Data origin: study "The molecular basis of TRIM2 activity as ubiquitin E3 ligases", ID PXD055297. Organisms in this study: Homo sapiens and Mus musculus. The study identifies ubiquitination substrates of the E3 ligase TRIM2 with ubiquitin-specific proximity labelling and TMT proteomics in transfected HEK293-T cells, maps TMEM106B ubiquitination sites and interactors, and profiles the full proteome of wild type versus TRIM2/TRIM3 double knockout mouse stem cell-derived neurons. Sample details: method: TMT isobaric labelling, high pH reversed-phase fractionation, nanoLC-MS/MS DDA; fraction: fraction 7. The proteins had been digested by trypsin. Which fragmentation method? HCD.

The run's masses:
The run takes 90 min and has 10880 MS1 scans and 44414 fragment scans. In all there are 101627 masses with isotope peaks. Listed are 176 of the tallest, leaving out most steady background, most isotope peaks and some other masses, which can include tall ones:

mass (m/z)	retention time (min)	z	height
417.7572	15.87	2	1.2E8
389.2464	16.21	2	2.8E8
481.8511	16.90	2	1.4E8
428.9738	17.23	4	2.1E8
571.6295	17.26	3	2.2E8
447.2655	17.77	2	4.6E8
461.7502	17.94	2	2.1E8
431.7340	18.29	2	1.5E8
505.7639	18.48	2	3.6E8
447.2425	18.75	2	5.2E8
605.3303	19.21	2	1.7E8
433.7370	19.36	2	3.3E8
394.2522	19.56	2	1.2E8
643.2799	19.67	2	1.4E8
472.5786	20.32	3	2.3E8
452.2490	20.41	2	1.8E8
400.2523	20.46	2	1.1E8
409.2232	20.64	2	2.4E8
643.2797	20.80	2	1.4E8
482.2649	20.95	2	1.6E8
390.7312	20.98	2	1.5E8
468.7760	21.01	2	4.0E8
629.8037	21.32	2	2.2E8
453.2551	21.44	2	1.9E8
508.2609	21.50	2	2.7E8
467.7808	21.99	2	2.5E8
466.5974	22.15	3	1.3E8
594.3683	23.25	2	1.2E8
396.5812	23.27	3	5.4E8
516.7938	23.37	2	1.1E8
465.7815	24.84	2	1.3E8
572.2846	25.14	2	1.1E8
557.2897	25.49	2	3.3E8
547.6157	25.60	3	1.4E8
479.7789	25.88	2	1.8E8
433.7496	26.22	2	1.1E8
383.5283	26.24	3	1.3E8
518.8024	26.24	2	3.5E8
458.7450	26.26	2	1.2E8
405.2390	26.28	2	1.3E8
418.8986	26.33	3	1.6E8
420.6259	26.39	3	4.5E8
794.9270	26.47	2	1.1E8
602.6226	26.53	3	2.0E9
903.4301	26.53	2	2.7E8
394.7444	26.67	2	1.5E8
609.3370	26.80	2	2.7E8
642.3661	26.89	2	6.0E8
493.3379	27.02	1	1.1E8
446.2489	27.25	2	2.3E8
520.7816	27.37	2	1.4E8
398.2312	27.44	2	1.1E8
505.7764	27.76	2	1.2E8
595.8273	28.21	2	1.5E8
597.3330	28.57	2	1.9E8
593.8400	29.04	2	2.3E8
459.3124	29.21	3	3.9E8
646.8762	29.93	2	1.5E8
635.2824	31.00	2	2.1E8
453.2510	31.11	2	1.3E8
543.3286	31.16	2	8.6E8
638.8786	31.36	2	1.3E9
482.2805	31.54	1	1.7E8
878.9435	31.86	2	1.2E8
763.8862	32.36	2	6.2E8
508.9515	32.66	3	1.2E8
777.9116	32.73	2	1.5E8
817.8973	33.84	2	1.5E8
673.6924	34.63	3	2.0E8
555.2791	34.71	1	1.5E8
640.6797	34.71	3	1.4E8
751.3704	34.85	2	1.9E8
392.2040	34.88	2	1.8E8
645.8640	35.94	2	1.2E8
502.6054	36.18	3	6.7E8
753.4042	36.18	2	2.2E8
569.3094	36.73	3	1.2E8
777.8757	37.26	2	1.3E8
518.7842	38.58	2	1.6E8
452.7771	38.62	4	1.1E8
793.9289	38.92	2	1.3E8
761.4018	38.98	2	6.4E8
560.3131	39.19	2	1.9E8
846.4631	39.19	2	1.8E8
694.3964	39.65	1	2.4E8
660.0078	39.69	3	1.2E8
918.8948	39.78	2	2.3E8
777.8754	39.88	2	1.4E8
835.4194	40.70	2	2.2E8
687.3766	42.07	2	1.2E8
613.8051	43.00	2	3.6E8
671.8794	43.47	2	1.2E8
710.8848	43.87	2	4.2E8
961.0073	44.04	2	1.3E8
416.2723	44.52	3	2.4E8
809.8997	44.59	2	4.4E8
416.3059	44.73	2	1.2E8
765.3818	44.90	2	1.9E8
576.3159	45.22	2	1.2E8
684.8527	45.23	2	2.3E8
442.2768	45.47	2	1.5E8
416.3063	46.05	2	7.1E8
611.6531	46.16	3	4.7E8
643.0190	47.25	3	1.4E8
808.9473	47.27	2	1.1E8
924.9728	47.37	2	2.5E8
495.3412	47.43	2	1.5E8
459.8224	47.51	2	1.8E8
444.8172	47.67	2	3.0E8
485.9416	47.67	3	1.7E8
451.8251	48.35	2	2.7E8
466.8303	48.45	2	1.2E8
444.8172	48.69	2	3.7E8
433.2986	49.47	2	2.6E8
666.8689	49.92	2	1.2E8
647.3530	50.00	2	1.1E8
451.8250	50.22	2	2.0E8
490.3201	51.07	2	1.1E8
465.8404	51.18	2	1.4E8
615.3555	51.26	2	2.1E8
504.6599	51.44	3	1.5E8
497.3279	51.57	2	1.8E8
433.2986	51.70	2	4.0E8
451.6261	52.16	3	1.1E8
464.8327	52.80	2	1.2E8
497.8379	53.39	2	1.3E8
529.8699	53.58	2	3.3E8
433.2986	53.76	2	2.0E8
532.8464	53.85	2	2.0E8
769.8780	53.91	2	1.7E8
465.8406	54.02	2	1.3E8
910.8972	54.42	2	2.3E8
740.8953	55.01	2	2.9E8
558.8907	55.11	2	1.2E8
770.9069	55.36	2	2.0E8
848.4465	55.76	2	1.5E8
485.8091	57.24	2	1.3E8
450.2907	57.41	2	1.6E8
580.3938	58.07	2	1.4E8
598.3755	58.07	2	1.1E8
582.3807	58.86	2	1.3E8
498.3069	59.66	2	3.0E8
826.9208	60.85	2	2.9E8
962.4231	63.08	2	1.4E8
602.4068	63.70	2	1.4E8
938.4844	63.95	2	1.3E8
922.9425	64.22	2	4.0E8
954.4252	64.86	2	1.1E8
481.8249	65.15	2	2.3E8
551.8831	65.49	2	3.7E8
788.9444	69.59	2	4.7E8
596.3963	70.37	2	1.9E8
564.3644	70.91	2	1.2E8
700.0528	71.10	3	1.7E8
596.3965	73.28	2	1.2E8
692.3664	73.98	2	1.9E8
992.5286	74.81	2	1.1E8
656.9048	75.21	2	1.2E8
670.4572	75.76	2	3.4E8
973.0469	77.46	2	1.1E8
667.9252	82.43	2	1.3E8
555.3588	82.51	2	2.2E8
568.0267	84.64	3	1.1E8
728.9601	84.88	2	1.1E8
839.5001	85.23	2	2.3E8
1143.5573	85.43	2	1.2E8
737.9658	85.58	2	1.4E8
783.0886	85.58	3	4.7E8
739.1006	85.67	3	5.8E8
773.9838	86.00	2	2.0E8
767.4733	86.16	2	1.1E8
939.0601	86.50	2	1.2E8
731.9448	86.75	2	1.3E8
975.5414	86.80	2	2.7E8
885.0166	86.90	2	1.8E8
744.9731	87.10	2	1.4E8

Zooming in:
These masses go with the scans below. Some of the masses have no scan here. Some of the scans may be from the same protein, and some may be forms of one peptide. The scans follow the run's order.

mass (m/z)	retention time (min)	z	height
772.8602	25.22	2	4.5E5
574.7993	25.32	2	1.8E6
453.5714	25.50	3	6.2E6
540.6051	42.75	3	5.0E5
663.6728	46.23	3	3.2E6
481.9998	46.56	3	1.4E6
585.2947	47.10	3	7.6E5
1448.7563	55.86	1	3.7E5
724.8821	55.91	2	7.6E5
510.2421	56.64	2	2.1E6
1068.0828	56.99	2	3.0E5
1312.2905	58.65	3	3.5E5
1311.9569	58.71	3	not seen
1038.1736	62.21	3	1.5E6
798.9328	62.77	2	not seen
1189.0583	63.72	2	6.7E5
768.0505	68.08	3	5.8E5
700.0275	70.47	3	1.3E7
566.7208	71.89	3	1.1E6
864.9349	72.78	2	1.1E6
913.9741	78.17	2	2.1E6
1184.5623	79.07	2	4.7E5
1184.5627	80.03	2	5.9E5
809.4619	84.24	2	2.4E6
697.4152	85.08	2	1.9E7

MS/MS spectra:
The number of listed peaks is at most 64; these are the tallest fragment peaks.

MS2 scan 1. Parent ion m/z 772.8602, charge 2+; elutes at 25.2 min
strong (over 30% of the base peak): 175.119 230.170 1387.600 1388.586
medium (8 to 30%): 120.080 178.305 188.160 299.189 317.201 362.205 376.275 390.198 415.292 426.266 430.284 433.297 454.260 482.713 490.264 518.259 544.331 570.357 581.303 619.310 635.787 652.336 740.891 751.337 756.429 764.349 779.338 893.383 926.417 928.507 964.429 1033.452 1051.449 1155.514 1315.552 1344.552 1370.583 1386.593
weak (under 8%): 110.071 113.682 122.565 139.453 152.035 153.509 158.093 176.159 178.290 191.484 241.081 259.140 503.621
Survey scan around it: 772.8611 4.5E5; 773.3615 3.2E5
Peak assignments:
175.119 y1
581.303 y5
652.336 y6
926.417 y8
1155.514 y10
390.198 b1
518.259 b2
619.310 b3
779.338 b4
893.383 b5
964.429 b6
1051.449 b7
1370.583 b10
158.093 y1-NH3
259.140 y2-NH3
1033.452 b7-H2O
362.205 a1
490.264 a2
751.337 a4
764.349 precursor-NH3^2
120.080 immonium F
230.170 tag ion
Proposed sequence: (tmt)-C(cam)QTC(cam)NASFATR
Estimated probability: 0.99

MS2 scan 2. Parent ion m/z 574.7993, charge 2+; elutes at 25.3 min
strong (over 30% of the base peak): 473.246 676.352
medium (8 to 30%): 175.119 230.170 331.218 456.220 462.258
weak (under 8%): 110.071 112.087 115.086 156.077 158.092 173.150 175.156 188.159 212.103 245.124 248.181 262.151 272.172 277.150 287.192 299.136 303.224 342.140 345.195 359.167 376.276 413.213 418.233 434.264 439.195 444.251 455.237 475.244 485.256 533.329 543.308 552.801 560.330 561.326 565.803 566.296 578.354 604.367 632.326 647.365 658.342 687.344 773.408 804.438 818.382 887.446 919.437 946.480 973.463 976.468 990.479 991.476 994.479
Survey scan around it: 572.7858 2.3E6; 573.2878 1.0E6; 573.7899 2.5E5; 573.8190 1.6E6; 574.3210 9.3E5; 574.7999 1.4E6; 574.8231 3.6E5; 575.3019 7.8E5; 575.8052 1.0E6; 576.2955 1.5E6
Peak assignments:
175.119 y1
262.151 y2
473.246 y4
687.344 y6
818.382 y7
331.218 b1
462.258 b2
561.326 b3
676.352 b4
773.408 b5
887.446 b6
158.092 y1-NH3
245.124 y2-NH3
359.167 y3-NH3
455.237 y4-H2O
456.220 y4-NH3
444.251 b2-H2O
658.342 b4-H2O
303.224 a1
434.264 a2
533.329 a3
212.103 internal PN
299.136 internal PNS
112.087 immonium R-NH3
230.170 tag ion
Proposed sequence: (tmt)-TMVDPNSR
Estimated probability: 0.99

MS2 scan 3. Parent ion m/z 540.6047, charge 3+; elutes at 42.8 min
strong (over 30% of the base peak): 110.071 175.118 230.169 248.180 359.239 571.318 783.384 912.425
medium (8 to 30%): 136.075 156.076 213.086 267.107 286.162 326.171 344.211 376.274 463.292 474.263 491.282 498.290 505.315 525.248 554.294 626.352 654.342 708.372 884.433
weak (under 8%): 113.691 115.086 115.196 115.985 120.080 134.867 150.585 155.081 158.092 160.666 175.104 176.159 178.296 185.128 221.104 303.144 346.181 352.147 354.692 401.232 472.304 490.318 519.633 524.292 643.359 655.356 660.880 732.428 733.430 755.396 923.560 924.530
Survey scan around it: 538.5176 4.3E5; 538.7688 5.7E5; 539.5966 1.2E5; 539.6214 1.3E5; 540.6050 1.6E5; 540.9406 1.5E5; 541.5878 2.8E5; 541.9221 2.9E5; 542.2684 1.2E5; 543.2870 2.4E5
Peak assignments:
175.118 y1
359.239 y3
474.263 y4
571.318 y5
286.162 y5^2
708.372 y6
354.692 y6^2
344.211 b1
491.282 b2
654.342 b3
783.384 b4
912.425 b5
525.248 b6^2
158.092 y1-NH3
554.294 y5-NH3
346.181 y6-NH3^2
626.352 a3
884.433 a5
185.128 internal LA
213.086 internal PD
267.107 internal EH
326.171 internal PDL
110.071 immonium H
120.080 immonium F
136.075 immonium Y
230.169 tag ion
Proposed sequence: (tmt)-NFYQ(deam)EHPDLAR
Estimated probability: 0.99

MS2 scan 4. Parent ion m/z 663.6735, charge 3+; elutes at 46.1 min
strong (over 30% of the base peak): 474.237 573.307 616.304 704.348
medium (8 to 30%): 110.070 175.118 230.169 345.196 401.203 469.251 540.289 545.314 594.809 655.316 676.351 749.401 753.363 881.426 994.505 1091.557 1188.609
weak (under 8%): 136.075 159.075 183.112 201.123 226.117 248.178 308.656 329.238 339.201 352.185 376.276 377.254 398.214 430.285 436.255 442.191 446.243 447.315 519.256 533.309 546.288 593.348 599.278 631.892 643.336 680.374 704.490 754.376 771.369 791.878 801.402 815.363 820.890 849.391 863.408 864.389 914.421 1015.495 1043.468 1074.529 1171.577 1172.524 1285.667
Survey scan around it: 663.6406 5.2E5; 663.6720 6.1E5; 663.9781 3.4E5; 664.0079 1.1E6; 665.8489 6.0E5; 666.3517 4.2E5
Peak assignments:
175.118 y1
519.256 y4
616.304 y5
308.656 y5^2
753.363 y6
881.426 y7
994.505 y8
1091.557 y9
546.288 y9^2
1188.609 y10
594.809 y10^2
1285.667 y11
643.336 y11^2
345.196 b1
474.237 b2
573.307 b3
704.348 b4
801.402 b5
599.278 y5-NH3
863.408 y7-H2O
864.389 y7-NH3
1074.529 y9-NH3
1171.577 y10-NH3
446.243 a2
545.314 a3
676.351 a4
226.117 internal PQ
339.201 internal PLQ
436.255 internal PPLQ
442.191 internal PQTD
533.309 internal PPPLQ
110.070 immonium H
230.169 tag ion
Proposed sequence: (tmt)-DEVMPPPLQHPQTDR
Estimated probability: 0.99

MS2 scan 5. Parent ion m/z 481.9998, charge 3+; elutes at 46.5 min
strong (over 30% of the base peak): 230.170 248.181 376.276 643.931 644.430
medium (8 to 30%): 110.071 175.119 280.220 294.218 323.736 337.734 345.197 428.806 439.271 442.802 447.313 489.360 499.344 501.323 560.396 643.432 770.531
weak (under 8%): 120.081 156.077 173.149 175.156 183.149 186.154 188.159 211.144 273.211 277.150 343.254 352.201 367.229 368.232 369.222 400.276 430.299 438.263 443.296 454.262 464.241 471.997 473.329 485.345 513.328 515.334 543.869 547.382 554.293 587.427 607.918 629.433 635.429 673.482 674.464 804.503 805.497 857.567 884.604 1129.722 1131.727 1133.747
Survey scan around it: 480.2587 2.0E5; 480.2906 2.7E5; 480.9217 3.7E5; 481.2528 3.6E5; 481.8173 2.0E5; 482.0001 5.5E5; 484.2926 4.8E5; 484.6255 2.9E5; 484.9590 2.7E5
Peak assignments:
376.276 y1
447.313 y2
560.396 y3
673.482 y4
770.531 y5
857.567 y6
587.427 b1
294.218 b1^2
674.464 b2
337.734 b2^2
884.604 b4
442.802 b4^2
499.344 b5^2
230.170 tag ion
Proposed sequence: (tmt)-K(tmt)SPLLAK(tmt)
Estimated probability: 0.99

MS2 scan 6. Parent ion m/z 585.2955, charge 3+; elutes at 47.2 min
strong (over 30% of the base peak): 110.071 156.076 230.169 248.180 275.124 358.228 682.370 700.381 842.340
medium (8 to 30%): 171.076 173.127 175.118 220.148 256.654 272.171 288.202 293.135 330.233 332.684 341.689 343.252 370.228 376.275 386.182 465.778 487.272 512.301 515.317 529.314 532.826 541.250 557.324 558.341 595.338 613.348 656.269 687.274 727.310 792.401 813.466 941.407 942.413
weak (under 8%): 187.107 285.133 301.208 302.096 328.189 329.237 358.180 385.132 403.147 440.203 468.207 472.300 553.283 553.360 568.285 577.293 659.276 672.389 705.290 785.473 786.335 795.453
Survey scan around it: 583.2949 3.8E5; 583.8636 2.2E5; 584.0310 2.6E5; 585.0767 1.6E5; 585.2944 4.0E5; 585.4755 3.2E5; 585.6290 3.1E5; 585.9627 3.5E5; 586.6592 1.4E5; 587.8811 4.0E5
Peak assignments:
156.076 y1
293.135 y2
440.203 y3
541.250 y4
727.310 y6
842.340 y7
941.407 y8
358.228 b1
512.301 b3
613.348 b4
700.381 b5
813.466 b6
275.124 y2-H2O
595.338 b4-H2O
682.370 b5-H2O
795.453 b6-H2O
330.233 a1
672.389 a5
785.473 a6
285.133 internal FH
302.096 internal DAD
386.182 internal TFH
403.147 internal DADT
110.071 immonium H
230.169 tag ion
942.413 y8 iso1
Proposed sequence: (tmt)-QPGTSLVDADTFHH
Estimated probability: 0.99

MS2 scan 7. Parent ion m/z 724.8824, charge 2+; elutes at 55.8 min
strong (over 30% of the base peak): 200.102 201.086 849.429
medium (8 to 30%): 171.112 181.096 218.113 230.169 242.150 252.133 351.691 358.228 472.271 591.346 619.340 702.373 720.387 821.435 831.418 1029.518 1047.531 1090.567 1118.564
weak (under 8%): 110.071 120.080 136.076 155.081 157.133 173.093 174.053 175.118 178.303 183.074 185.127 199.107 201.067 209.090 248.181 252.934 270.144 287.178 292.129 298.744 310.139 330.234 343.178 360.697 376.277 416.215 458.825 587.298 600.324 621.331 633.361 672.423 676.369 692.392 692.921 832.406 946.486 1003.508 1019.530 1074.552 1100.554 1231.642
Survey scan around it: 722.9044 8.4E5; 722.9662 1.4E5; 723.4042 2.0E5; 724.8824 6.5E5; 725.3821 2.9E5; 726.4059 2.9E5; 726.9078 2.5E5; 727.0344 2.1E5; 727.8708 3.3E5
Peak assignments:
218.113 y2
358.228 b1
472.271 b2
619.340 b3
720.387 b4
849.429 b5
946.486 b6
1047.531 b7
1118.564 b8
1231.642 b9
200.102 y2-H2O
201.086 y2-NH3
702.373 b4-H2O
831.418 b5-H2O
832.406 b5-NH3
1029.518 b7-H2O
1100.554 b8-H2O
330.234 a1
591.346 a3
692.392 a4
821.435 a5
1019.530 a7
1090.567 a8
155.081 internal TA-H2O
157.133 internal AI-CO
171.112 internal PT-CO
173.093 internal TA
181.096 internal PT-H2O
185.127 internal AI
199.107 internal PT
242.150 internal IQ
252.133 internal PTA-H2O
270.144 internal PTA
120.080 immonium F
230.169 tag ion
Proposed sequence: (tmt)-QNFTEPTAIQA
Estimated probability: 0.99

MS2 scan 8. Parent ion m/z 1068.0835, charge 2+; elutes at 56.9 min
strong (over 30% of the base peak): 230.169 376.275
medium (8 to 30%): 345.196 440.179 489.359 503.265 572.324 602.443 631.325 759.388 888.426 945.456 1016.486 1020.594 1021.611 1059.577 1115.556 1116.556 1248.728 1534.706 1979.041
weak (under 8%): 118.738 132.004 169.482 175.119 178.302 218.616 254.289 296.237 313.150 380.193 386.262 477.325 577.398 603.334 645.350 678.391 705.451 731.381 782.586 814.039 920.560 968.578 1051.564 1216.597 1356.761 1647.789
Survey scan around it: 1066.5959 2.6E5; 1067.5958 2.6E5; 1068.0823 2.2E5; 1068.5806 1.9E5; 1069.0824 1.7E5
Peak assignments:
376.275 y1
489.359 y2
602.443 y3
345.196 b1
503.265 b3
631.325 b4
759.388 b5
888.426 b6
945.456 b7
1016.486 b8
1115.556 b9
1216.597 b10
603.334 a4
1059.577 precursor-NH3^2
230.169 tag ion
Proposed sequence: (tmt)-DGTQQEGAVTSTELLK(tmt)
Estimated probability: 0.99

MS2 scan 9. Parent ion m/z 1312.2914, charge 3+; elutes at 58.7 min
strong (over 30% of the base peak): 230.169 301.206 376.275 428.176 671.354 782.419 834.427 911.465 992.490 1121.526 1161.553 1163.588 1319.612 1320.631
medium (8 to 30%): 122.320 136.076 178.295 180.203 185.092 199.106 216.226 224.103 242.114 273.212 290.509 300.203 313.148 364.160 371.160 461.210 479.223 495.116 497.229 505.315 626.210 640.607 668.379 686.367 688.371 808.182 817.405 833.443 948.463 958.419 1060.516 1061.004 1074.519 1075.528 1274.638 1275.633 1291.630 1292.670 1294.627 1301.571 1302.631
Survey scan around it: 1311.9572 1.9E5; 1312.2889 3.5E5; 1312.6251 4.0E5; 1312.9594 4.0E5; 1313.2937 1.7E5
Peak assignments:
376.275 y1
505.315 y2
668.379 y3
782.419 y4
911.465 y5
1074.519 y6
1161.553 y7
1274.638 y8
301.206 b1
671.354 b5
834.427 b6
992.490 b8
1121.526 b9
1319.612 b11
273.212 a1
1291.630 a11
185.092 internal PS
199.106 internal PT
224.103 internal PSG-H2O
242.114 internal PSG
313.148 internal GPSA
428.176 internal PGGTD
497.229 internal PSGPSA
136.076 immonium Y
230.169 tag ion
1075.528 y6 iso1
1275.633 y8 iso1
Proposed sequence: (tmt)-APASDYGTEPTPSGPSAPGGTDTTSQLSYENYEK(tmt) as its M+1 isotope
Estimated probability: 0.90

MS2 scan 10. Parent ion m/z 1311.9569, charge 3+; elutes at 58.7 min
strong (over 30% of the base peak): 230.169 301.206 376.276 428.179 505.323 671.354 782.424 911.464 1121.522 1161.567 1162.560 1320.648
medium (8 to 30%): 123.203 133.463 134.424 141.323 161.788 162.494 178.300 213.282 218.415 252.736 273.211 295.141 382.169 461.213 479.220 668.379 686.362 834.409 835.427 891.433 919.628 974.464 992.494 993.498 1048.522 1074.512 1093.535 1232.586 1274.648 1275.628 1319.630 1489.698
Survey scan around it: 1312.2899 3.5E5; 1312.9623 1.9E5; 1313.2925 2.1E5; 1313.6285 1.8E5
Peak assignments:
376.276 y1
505.323 y2
668.379 y3
782.424 y4
911.464 y5
1074.512 y6
1161.567 y7
1274.648 y8
301.206 b1
671.354 b5
834.409 b6
891.433 b7
992.494 b8
1121.522 b9
1319.630 b11
974.464 b8-H2O
273.211 a1
1093.535 a9
428.179 internal PGGTD
230.169 tag ion
993.498 b8 iso1
Proposed sequence: (tmt)-APASDYGTEPTPSGPSAPGGTDTTSQLSYENYEK(tmt)
Estimated probability: 0.90

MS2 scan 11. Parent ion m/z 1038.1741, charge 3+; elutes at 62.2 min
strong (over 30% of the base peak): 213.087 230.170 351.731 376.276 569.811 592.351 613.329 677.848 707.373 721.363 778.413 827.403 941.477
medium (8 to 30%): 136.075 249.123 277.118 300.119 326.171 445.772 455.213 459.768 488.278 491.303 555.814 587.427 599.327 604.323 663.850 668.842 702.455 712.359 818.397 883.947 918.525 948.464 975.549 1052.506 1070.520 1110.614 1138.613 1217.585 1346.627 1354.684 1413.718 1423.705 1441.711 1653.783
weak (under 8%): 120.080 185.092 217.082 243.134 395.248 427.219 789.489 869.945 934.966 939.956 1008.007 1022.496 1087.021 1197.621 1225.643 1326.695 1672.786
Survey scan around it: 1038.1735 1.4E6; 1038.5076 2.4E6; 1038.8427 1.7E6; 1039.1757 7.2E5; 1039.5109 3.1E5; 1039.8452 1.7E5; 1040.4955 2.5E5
Peak assignments:
376.276 y1
491.303 y2
592.351 y3
707.373 y4
778.413 y5
941.477 y6
1070.520 y7
1217.585 y8
1346.627 y9
587.427 b1
702.455 b2
351.731 b2^2
789.489 b3
395.248 b3^2
918.525 b4
459.768 b4^2
975.549 b5
488.278 b5^2
1138.613 b6
569.811 b6^2
1225.643 b7
613.329 b7^2
1354.684 b8
677.848 b8^2
1441.711 b9
721.363 b9^2
827.403 b11^2
883.947 b12^2
948.464 b13^2
1052.506 y7-H2O
604.323 b7-H2O^2
668.842 b8-H2O^2
1423.705 b9-H2O
712.359 b9-H2O^2
818.397 b11-H2O^2
939.956 b13-NH3^2
1110.614 a6
1326.695 a8
1413.718 a9
185.092 internal SP
213.087 internal PD
217.082 internal SE
243.134 internal LE
249.123 internal EF-CO
277.118 internal EF
300.119 internal SPD
326.171 internal PDL
455.213 internal PDLE
120.080 immonium F
136.075 immonium Y
230.170 tag ion
Proposed sequence: (tmt)-K(tmt)DSEGYSESPDLEFEYADTDK(tmt)
Estimated probability: 0.99

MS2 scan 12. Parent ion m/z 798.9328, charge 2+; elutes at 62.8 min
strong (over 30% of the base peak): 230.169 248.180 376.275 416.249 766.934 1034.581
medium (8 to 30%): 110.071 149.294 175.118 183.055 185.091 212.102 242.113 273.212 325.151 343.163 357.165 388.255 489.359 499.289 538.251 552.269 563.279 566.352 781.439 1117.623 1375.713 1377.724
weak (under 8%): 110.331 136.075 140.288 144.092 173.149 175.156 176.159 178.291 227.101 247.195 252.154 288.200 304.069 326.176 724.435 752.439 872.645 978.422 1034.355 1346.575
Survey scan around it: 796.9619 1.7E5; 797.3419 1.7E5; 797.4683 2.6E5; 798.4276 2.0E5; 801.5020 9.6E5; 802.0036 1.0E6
Peak assignments:
376.275 y1
566.352 y2
781.439 y4
1034.581 y7
416.249 b1
563.279 b2
1117.623 y8-CH4SO
499.289 b2-CH4SO
388.255 a1
766.934 precursor-CH4SO^2
230.169 tag ion
Proposed sequence: (tmt)-WM(ox)PGVSQW(kyn)K(tmt)
Estimated probability: 0.90

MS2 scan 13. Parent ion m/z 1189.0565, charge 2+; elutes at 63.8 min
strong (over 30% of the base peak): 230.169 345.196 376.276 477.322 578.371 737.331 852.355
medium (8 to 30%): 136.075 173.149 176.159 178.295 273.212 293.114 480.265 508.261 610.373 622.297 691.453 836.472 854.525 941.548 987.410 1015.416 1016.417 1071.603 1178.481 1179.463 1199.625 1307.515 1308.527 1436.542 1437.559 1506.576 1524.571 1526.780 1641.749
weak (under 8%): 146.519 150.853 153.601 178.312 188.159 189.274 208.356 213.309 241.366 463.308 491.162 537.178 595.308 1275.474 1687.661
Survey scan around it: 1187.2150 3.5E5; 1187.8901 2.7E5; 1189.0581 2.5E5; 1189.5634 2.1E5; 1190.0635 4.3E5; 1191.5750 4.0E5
Peak assignments:
376.276 y1
477.322 y2
578.371 y3
691.453 y4
854.525 y5
941.548 y6
1199.625 y8
345.196 b1
508.261 b2
622.297 b3
737.331 b4
852.355 b5
1015.416 b6
1178.481 b7
1307.515 b8
1506.576 b10-NH3
480.265 a2
293.114 internal YE
136.075 immonium Y
230.169 tag ion
1016.417 b6 iso1
1308.527 b8 iso1
Proposed sequence: (tmt)-DYNDDYYEESYLTTK(tmt)
Estimated probability: 0.99

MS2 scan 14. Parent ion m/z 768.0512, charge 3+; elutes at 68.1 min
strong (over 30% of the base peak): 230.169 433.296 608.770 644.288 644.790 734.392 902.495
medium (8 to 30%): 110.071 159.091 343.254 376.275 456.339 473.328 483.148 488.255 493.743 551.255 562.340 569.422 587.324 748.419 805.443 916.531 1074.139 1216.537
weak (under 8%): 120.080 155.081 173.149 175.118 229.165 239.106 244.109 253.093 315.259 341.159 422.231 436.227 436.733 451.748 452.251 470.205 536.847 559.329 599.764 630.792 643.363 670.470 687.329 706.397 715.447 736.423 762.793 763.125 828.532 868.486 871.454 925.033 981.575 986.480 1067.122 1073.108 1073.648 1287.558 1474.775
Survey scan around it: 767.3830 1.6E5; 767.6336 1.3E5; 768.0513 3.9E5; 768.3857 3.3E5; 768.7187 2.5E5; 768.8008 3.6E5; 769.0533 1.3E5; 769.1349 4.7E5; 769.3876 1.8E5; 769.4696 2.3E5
Peak assignments:
376.275 y1
433.296 y2
562.340 y3
748.419 y4
805.443 y5
902.495 y6
451.748 y6^2
488.255 b2
587.324 b3
734.392 b4
871.454 b5
436.227 b5^2
986.480 b6
493.743 b6^2
551.255 b7^2
1216.537 b8
608.770 b8^2
1287.558 b9
644.288 b9^2
599.764 b8-H2O^2
559.329 a3
706.397 a4
155.081 internal PG
244.109 internal GW
253.093 internal HD
341.159 internal PGW
470.205 internal PGWE
483.148 internal HDDD
110.071 immonium H
120.080 immonium F
159.091 immonium W
230.169 tag ion
452.251 y6^2 iso1
644.790 b9^2 iso1
Proposed sequence: (tmt)-EEVFHDDDAIPGWEGK(tmt)
Estimated probability: 0.99

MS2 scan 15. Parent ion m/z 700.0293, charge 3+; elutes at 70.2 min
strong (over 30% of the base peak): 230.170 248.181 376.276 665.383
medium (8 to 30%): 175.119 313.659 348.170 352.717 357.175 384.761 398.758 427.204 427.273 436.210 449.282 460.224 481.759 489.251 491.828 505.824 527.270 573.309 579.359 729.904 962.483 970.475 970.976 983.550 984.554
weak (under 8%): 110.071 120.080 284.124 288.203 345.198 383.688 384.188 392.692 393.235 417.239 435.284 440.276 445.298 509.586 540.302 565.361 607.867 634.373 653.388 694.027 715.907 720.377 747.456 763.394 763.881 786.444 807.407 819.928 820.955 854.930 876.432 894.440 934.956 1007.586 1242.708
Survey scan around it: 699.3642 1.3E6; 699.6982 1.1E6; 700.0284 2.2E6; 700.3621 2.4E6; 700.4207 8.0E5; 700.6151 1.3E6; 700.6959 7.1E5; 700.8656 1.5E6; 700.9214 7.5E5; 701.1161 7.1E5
Peak assignments:
175.119 y1
352.717 y4^2
417.239 y5^2
481.759 y6^2
763.394 y11^2
819.928 y12^2
345.198 b1
460.224 b2
573.309 b3
720.377 b4
807.407 b5
894.440 b6
962.483 b13^2
876.432 b6-H2O
694.027 precursor-H2O^3
120.080 immonium F
230.170 tag ion
Proposed sequence: (tmt)-DDIFSSLEEEGK(tmt)DR
Estimated probability: 0.99

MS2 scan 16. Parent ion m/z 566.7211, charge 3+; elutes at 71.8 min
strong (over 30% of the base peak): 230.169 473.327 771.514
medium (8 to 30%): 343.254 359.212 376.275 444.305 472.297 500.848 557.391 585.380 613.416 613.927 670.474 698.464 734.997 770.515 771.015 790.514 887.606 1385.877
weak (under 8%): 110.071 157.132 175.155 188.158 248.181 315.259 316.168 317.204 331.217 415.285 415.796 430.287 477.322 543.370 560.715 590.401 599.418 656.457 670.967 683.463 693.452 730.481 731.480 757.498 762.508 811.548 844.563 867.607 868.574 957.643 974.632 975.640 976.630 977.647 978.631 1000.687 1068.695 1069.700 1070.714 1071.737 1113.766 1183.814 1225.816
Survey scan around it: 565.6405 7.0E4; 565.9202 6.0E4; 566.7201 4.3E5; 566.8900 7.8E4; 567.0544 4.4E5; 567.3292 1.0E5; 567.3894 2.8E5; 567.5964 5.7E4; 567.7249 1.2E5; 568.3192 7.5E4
Peak assignments:
376.275 y1
473.327 y2
415.796 y3^2
887.606 y4
444.305 y4^2
1000.687 y5
500.848 y5^2
1113.766 y6
557.391 y6^2
613.927 y7^2
670.474 y8^2
359.212 b1
472.297 b2
585.380 b3
698.464 b4
811.548 b5
868.574 b6
1225.816 b7
613.416 b7^2
331.217 a1
560.715 precursor-H2O^3
230.169 tag ion
Proposed sequence: (tmt)-ELILLGK(tmt)PK(tmt)
Estimated probability: 0.99

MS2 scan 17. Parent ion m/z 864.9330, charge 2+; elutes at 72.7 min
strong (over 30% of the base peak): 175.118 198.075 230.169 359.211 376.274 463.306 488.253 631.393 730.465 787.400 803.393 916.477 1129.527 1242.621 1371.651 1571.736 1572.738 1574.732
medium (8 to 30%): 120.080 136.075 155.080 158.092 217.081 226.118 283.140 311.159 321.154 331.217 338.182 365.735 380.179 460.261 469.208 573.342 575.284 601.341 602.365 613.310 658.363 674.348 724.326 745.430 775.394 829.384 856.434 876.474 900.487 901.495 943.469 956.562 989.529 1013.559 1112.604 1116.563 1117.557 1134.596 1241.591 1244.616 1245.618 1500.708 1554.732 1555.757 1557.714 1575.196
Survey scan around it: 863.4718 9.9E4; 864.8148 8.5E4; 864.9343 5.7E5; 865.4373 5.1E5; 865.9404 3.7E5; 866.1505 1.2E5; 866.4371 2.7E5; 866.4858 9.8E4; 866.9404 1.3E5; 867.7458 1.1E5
Peak assignments:
175.118 y1
338.182 y2
613.310 y4
829.384 y6
359.211 b1
488.253 b2
601.341 b3
658.363 b4
787.400 b5
900.487 b6
1116.563 b8
1244.616 b9
1554.732 b11
158.092 y1-NH3
321.154 y2-NH3
331.217 a1
460.261 a2
573.342 a3
856.434 precursor-NH3^2
120.080 immonium F
136.075 immonium Y
230.169 tag ion
Proposed sequence: (tmt)-EELGELSEQFYR
Estimated probability: 0.99

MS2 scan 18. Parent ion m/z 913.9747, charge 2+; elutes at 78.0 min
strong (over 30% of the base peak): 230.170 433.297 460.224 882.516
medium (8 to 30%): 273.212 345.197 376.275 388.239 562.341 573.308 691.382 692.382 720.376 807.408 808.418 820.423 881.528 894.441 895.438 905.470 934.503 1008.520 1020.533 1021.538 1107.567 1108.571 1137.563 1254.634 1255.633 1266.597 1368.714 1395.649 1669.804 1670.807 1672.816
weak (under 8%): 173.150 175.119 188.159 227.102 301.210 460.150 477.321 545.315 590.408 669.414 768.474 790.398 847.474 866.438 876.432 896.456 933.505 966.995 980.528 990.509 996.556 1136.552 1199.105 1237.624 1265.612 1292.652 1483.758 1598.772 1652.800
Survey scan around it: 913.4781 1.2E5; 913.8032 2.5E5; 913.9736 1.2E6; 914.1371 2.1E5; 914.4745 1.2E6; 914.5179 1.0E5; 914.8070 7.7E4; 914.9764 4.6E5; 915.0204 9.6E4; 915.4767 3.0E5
Compared with scan 15, the neutral mass is about 271.13 Da lighter. Recurring here: that scan's b1, b2, b3, b4, b5 and b6.
Peak assignments:
376.275 y1
433.297 y2
562.341 y3
691.382 y4
820.423 y5
933.505 y6
1020.533 y7
1107.567 y8
1254.634 y9
345.197 b1
460.224 b2
573.308 b3
720.376 b4
807.408 b5
894.441 b6
1265.612 b9
1237.624 y9-NH3
876.432 b6-H2O
545.315 a3
692.382 a4
230.170 tag ion
934.503 y6 iso1
1108.571 y8 iso1
Proposed sequence: (tmt)-DDIFSSLEEEGK(tmt)
Estimated probability: 0.99

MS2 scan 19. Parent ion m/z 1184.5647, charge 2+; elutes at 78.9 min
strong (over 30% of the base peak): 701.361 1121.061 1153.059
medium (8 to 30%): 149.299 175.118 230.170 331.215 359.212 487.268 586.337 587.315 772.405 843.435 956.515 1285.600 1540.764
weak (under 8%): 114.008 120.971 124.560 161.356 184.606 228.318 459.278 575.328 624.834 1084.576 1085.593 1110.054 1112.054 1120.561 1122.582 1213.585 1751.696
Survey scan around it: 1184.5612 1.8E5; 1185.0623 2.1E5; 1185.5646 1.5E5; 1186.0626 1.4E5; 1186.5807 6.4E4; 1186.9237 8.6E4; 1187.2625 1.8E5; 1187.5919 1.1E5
Peak assignments:
175.118 y1
359.212 b1
487.268 b2
586.337 b3
701.361 b4
772.405 b5
843.435 b6
956.515 b7
1084.576 b9
587.315 y5-CH4SO
331.215 a1
459.278 a2
230.170 tag ion
Proposed sequence: (tmt)-EQVDAALGAEEM(ox)VEM(ox)LTDR
Estimated probability: 0.99

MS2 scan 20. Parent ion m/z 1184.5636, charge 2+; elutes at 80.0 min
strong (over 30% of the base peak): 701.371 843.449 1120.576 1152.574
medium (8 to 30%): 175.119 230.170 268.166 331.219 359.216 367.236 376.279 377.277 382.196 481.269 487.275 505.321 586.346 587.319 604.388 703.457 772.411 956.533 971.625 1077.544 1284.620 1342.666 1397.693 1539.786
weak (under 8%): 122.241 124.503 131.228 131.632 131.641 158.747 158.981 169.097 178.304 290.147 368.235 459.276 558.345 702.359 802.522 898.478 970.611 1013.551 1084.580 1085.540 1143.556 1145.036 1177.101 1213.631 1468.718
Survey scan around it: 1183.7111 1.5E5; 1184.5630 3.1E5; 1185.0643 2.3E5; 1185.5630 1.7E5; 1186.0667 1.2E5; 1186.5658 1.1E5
Same precursor as scan 19. Shared peaks include scan 19's b2, b3, b4, b5, b6, b7, b9 and y1.
Peak assignments:
175.119 y1
290.147 y2
359.216 b1
487.275 b2
586.346 b3
701.371 b4
772.411 b5
843.449 b6
956.533 b7
1013.551 b8
1084.580 b9
1213.631 b10
1342.666 b11
587.319 y5-CH4SO
331.219 a1
459.276 a2
558.345 a3
1152.574 precursor-CH4SO^2
230.170 tag ion
Proposed sequence: (tmt)-EQVDAALGAEEM(ox)VEM(ox)LTDR
Estimated probability: 0.99

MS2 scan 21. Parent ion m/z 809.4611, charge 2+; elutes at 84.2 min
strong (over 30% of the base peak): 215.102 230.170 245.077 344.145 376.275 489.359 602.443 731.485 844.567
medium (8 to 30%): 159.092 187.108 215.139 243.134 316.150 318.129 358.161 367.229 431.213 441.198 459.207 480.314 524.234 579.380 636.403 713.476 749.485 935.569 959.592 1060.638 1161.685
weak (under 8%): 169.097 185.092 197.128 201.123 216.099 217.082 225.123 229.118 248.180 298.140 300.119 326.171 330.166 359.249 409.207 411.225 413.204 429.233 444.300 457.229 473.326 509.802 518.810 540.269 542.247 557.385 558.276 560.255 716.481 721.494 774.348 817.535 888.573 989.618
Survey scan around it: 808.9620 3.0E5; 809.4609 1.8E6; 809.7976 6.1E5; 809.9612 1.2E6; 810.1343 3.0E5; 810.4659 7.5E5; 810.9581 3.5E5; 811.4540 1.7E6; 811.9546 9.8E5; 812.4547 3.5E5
Peak assignments:
376.275 y1
489.359 y2
602.443 y3
731.485 y4
844.567 y5
959.592 y6
1060.638 y7
1161.685 y8
215.102 b2
344.145 b3
457.229 b4
558.276 b5
774.348 b7
359.249 y1-NH3
713.476 y4-H2O
540.269 b5-H2O
187.108 a2
316.150 a3
429.233 a4
197.128 internal LT-H2O
201.123 internal DL-CO
215.139 internal LT
217.082 internal TD
225.123 internal EL-H2O
229.118 internal DL
243.134 internal EL
245.077 internal DE
300.119 internal TTD-H2O
318.129 internal TTD
330.166 internal TDL
358.161 internal DEL
431.213 internal LTTD
459.207 internal DELT
230.170 tag ion
Proposed sequence: VDELTTDLEILK(tmt)
Estimated probability: 0.99

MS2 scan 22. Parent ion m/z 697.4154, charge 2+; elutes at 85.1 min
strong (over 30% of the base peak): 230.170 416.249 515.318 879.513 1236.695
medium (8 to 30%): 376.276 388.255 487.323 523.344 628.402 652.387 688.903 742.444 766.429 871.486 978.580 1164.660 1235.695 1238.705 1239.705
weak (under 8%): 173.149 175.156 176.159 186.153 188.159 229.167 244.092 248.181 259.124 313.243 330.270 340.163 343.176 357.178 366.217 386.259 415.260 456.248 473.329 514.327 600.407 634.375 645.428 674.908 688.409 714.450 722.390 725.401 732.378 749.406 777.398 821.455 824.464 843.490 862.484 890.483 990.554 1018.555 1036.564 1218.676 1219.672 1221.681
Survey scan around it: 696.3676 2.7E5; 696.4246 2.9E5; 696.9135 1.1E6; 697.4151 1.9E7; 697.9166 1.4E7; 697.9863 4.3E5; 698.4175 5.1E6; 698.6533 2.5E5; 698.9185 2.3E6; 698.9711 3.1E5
Peak assignments:
376.276 y1
523.344 y2
652.387 y3
766.429 y4
879.513 y5
978.580 y6
416.249 b1
515.318 b2
628.402 b3
742.444 b4
871.486 b5
1018.555 b6
634.375 y3-H2O
749.406 y4-NH3
862.484 y5-NH3
388.255 a1
487.323 a2
600.407 a3
714.450 a4
843.490 a5
990.554 a6
688.409 precursor-H2O^2
688.903 precursor-NH3^2
244.092 internal NE
357.178 internal LNE
456.248 internal VLNE
230.170 tag ion
Proposed sequence: (tmt)-WVLNEFK(tmt)
Estimated probability: 0.99

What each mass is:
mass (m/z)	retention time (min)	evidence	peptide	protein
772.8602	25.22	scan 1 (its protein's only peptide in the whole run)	(tmt)-C(cam)QTC(cam)NASFATR	Patz1 (rests on one peptide)
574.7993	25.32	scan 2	(tmt)-TMVDPNSR	Parva
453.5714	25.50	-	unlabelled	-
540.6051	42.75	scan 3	(tmt)-NFYQ(deam)EHPDLAR	Ddx5
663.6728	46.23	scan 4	(tmt)-DEVMPPPLQHPQTDR	Strip1
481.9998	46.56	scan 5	(tmt)-K(tmt)SPLLAK(tmt)	Nsun2
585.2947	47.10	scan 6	(tmt)-QPGTSLVDADTFHH	Emd
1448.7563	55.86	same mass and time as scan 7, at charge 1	(tmt)-QNFTEPTAIQA	Ddx5
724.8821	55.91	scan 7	(tmt)-QNFTEPTAIQA	Ddx5
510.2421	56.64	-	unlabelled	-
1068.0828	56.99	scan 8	(tmt)-DGTQQEGAVTSTELLK(tmt)	Kirrel1
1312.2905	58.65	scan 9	(tmt)-APASDYGTEPTPSGPSAPGGTDTTSQLSYENYEK(tmt) as its M+1 isotope	Kirrel1
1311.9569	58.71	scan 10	(tmt)-APASDYGTEPTPSGPSAPGGTDTTSQLSYENYEK(tmt)	Kirrel1
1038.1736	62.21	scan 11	(tmt)-K(tmt)DSEGYSESPDLEFEYADTDK(tmt)	Strip1
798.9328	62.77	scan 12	(tmt)-WM(ox)PGVSQW(kyn)K(tmt)	Nsun2
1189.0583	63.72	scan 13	(tmt)-DYNDDYYEESYLTTK(tmt)	Emd
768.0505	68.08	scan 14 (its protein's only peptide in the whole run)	(tmt)-EEVFHDDDAIPGWEGK(tmt)	Dixdc1 (rests on one peptide)
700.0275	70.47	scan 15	(tmt)-DDIFSSLEEEGK(tmt)DR	Emd
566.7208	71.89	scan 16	(tmt)-ELILLGK(tmt)PK(tmt)	Tfam
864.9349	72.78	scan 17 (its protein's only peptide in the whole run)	(tmt)-EELGELSEQFYR	Lonp2 (rests on one peptide)
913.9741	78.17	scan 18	(tmt)-DDIFSSLEEEGK(tmt)	Emd
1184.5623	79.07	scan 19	(tmt)-EQVDAALGAEEM(ox)VEM(ox)LTDR	Dctn1
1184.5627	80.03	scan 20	(tmt)-EQVDAALGAEEM(ox)VEM(ox)LTDR	Dctn1
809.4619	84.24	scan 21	VDELTTDLEILK(tmt)	Dctn1
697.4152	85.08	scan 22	(tmt)-WVLNEFK(tmt)	Ddx5

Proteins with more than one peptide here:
- Scans 3, 7 and 22: 3 peptides of Probable ATP-dependent RNA helicase DDX5 (Ddx5, Q61656). These scans cover residues 57-67, 112-122 and 382-388 of its 614 residues.
- Scans 4 and 11: 2 peptides of Striatin-interacting protein 1 (Strip1, Q8C079). These scans cover residues 57-77 and 401-415 of its 837 residues.
- Scans 5 and 12: 2 peptides of RNA cytosine C(5)-methyltransferase NSUN2 (Nsun2, Q1HFZ0). These scans cover residues 138-144 and 357-365 of its 757 residues.
- Scans 6, 13, 15 and 18: 4 peptides of Emerin (Emd, O08579). These scans cover residues 90-104, 120-133 and 137-150 of its 259 residues.
- Scans 8, 9 and 10: 2 peptides of Kin of IRRE-like protein 1 (Kirrel1, Q80W68). These scans cover residues 191-206 and 688-721 of its 789 residues.
- Scans 19, 20 and 21: 2 peptides of Dynactin subunit 1 (Dctn1, O08788). These scans cover residues 332-343 and 428-446 of its 1281 residues.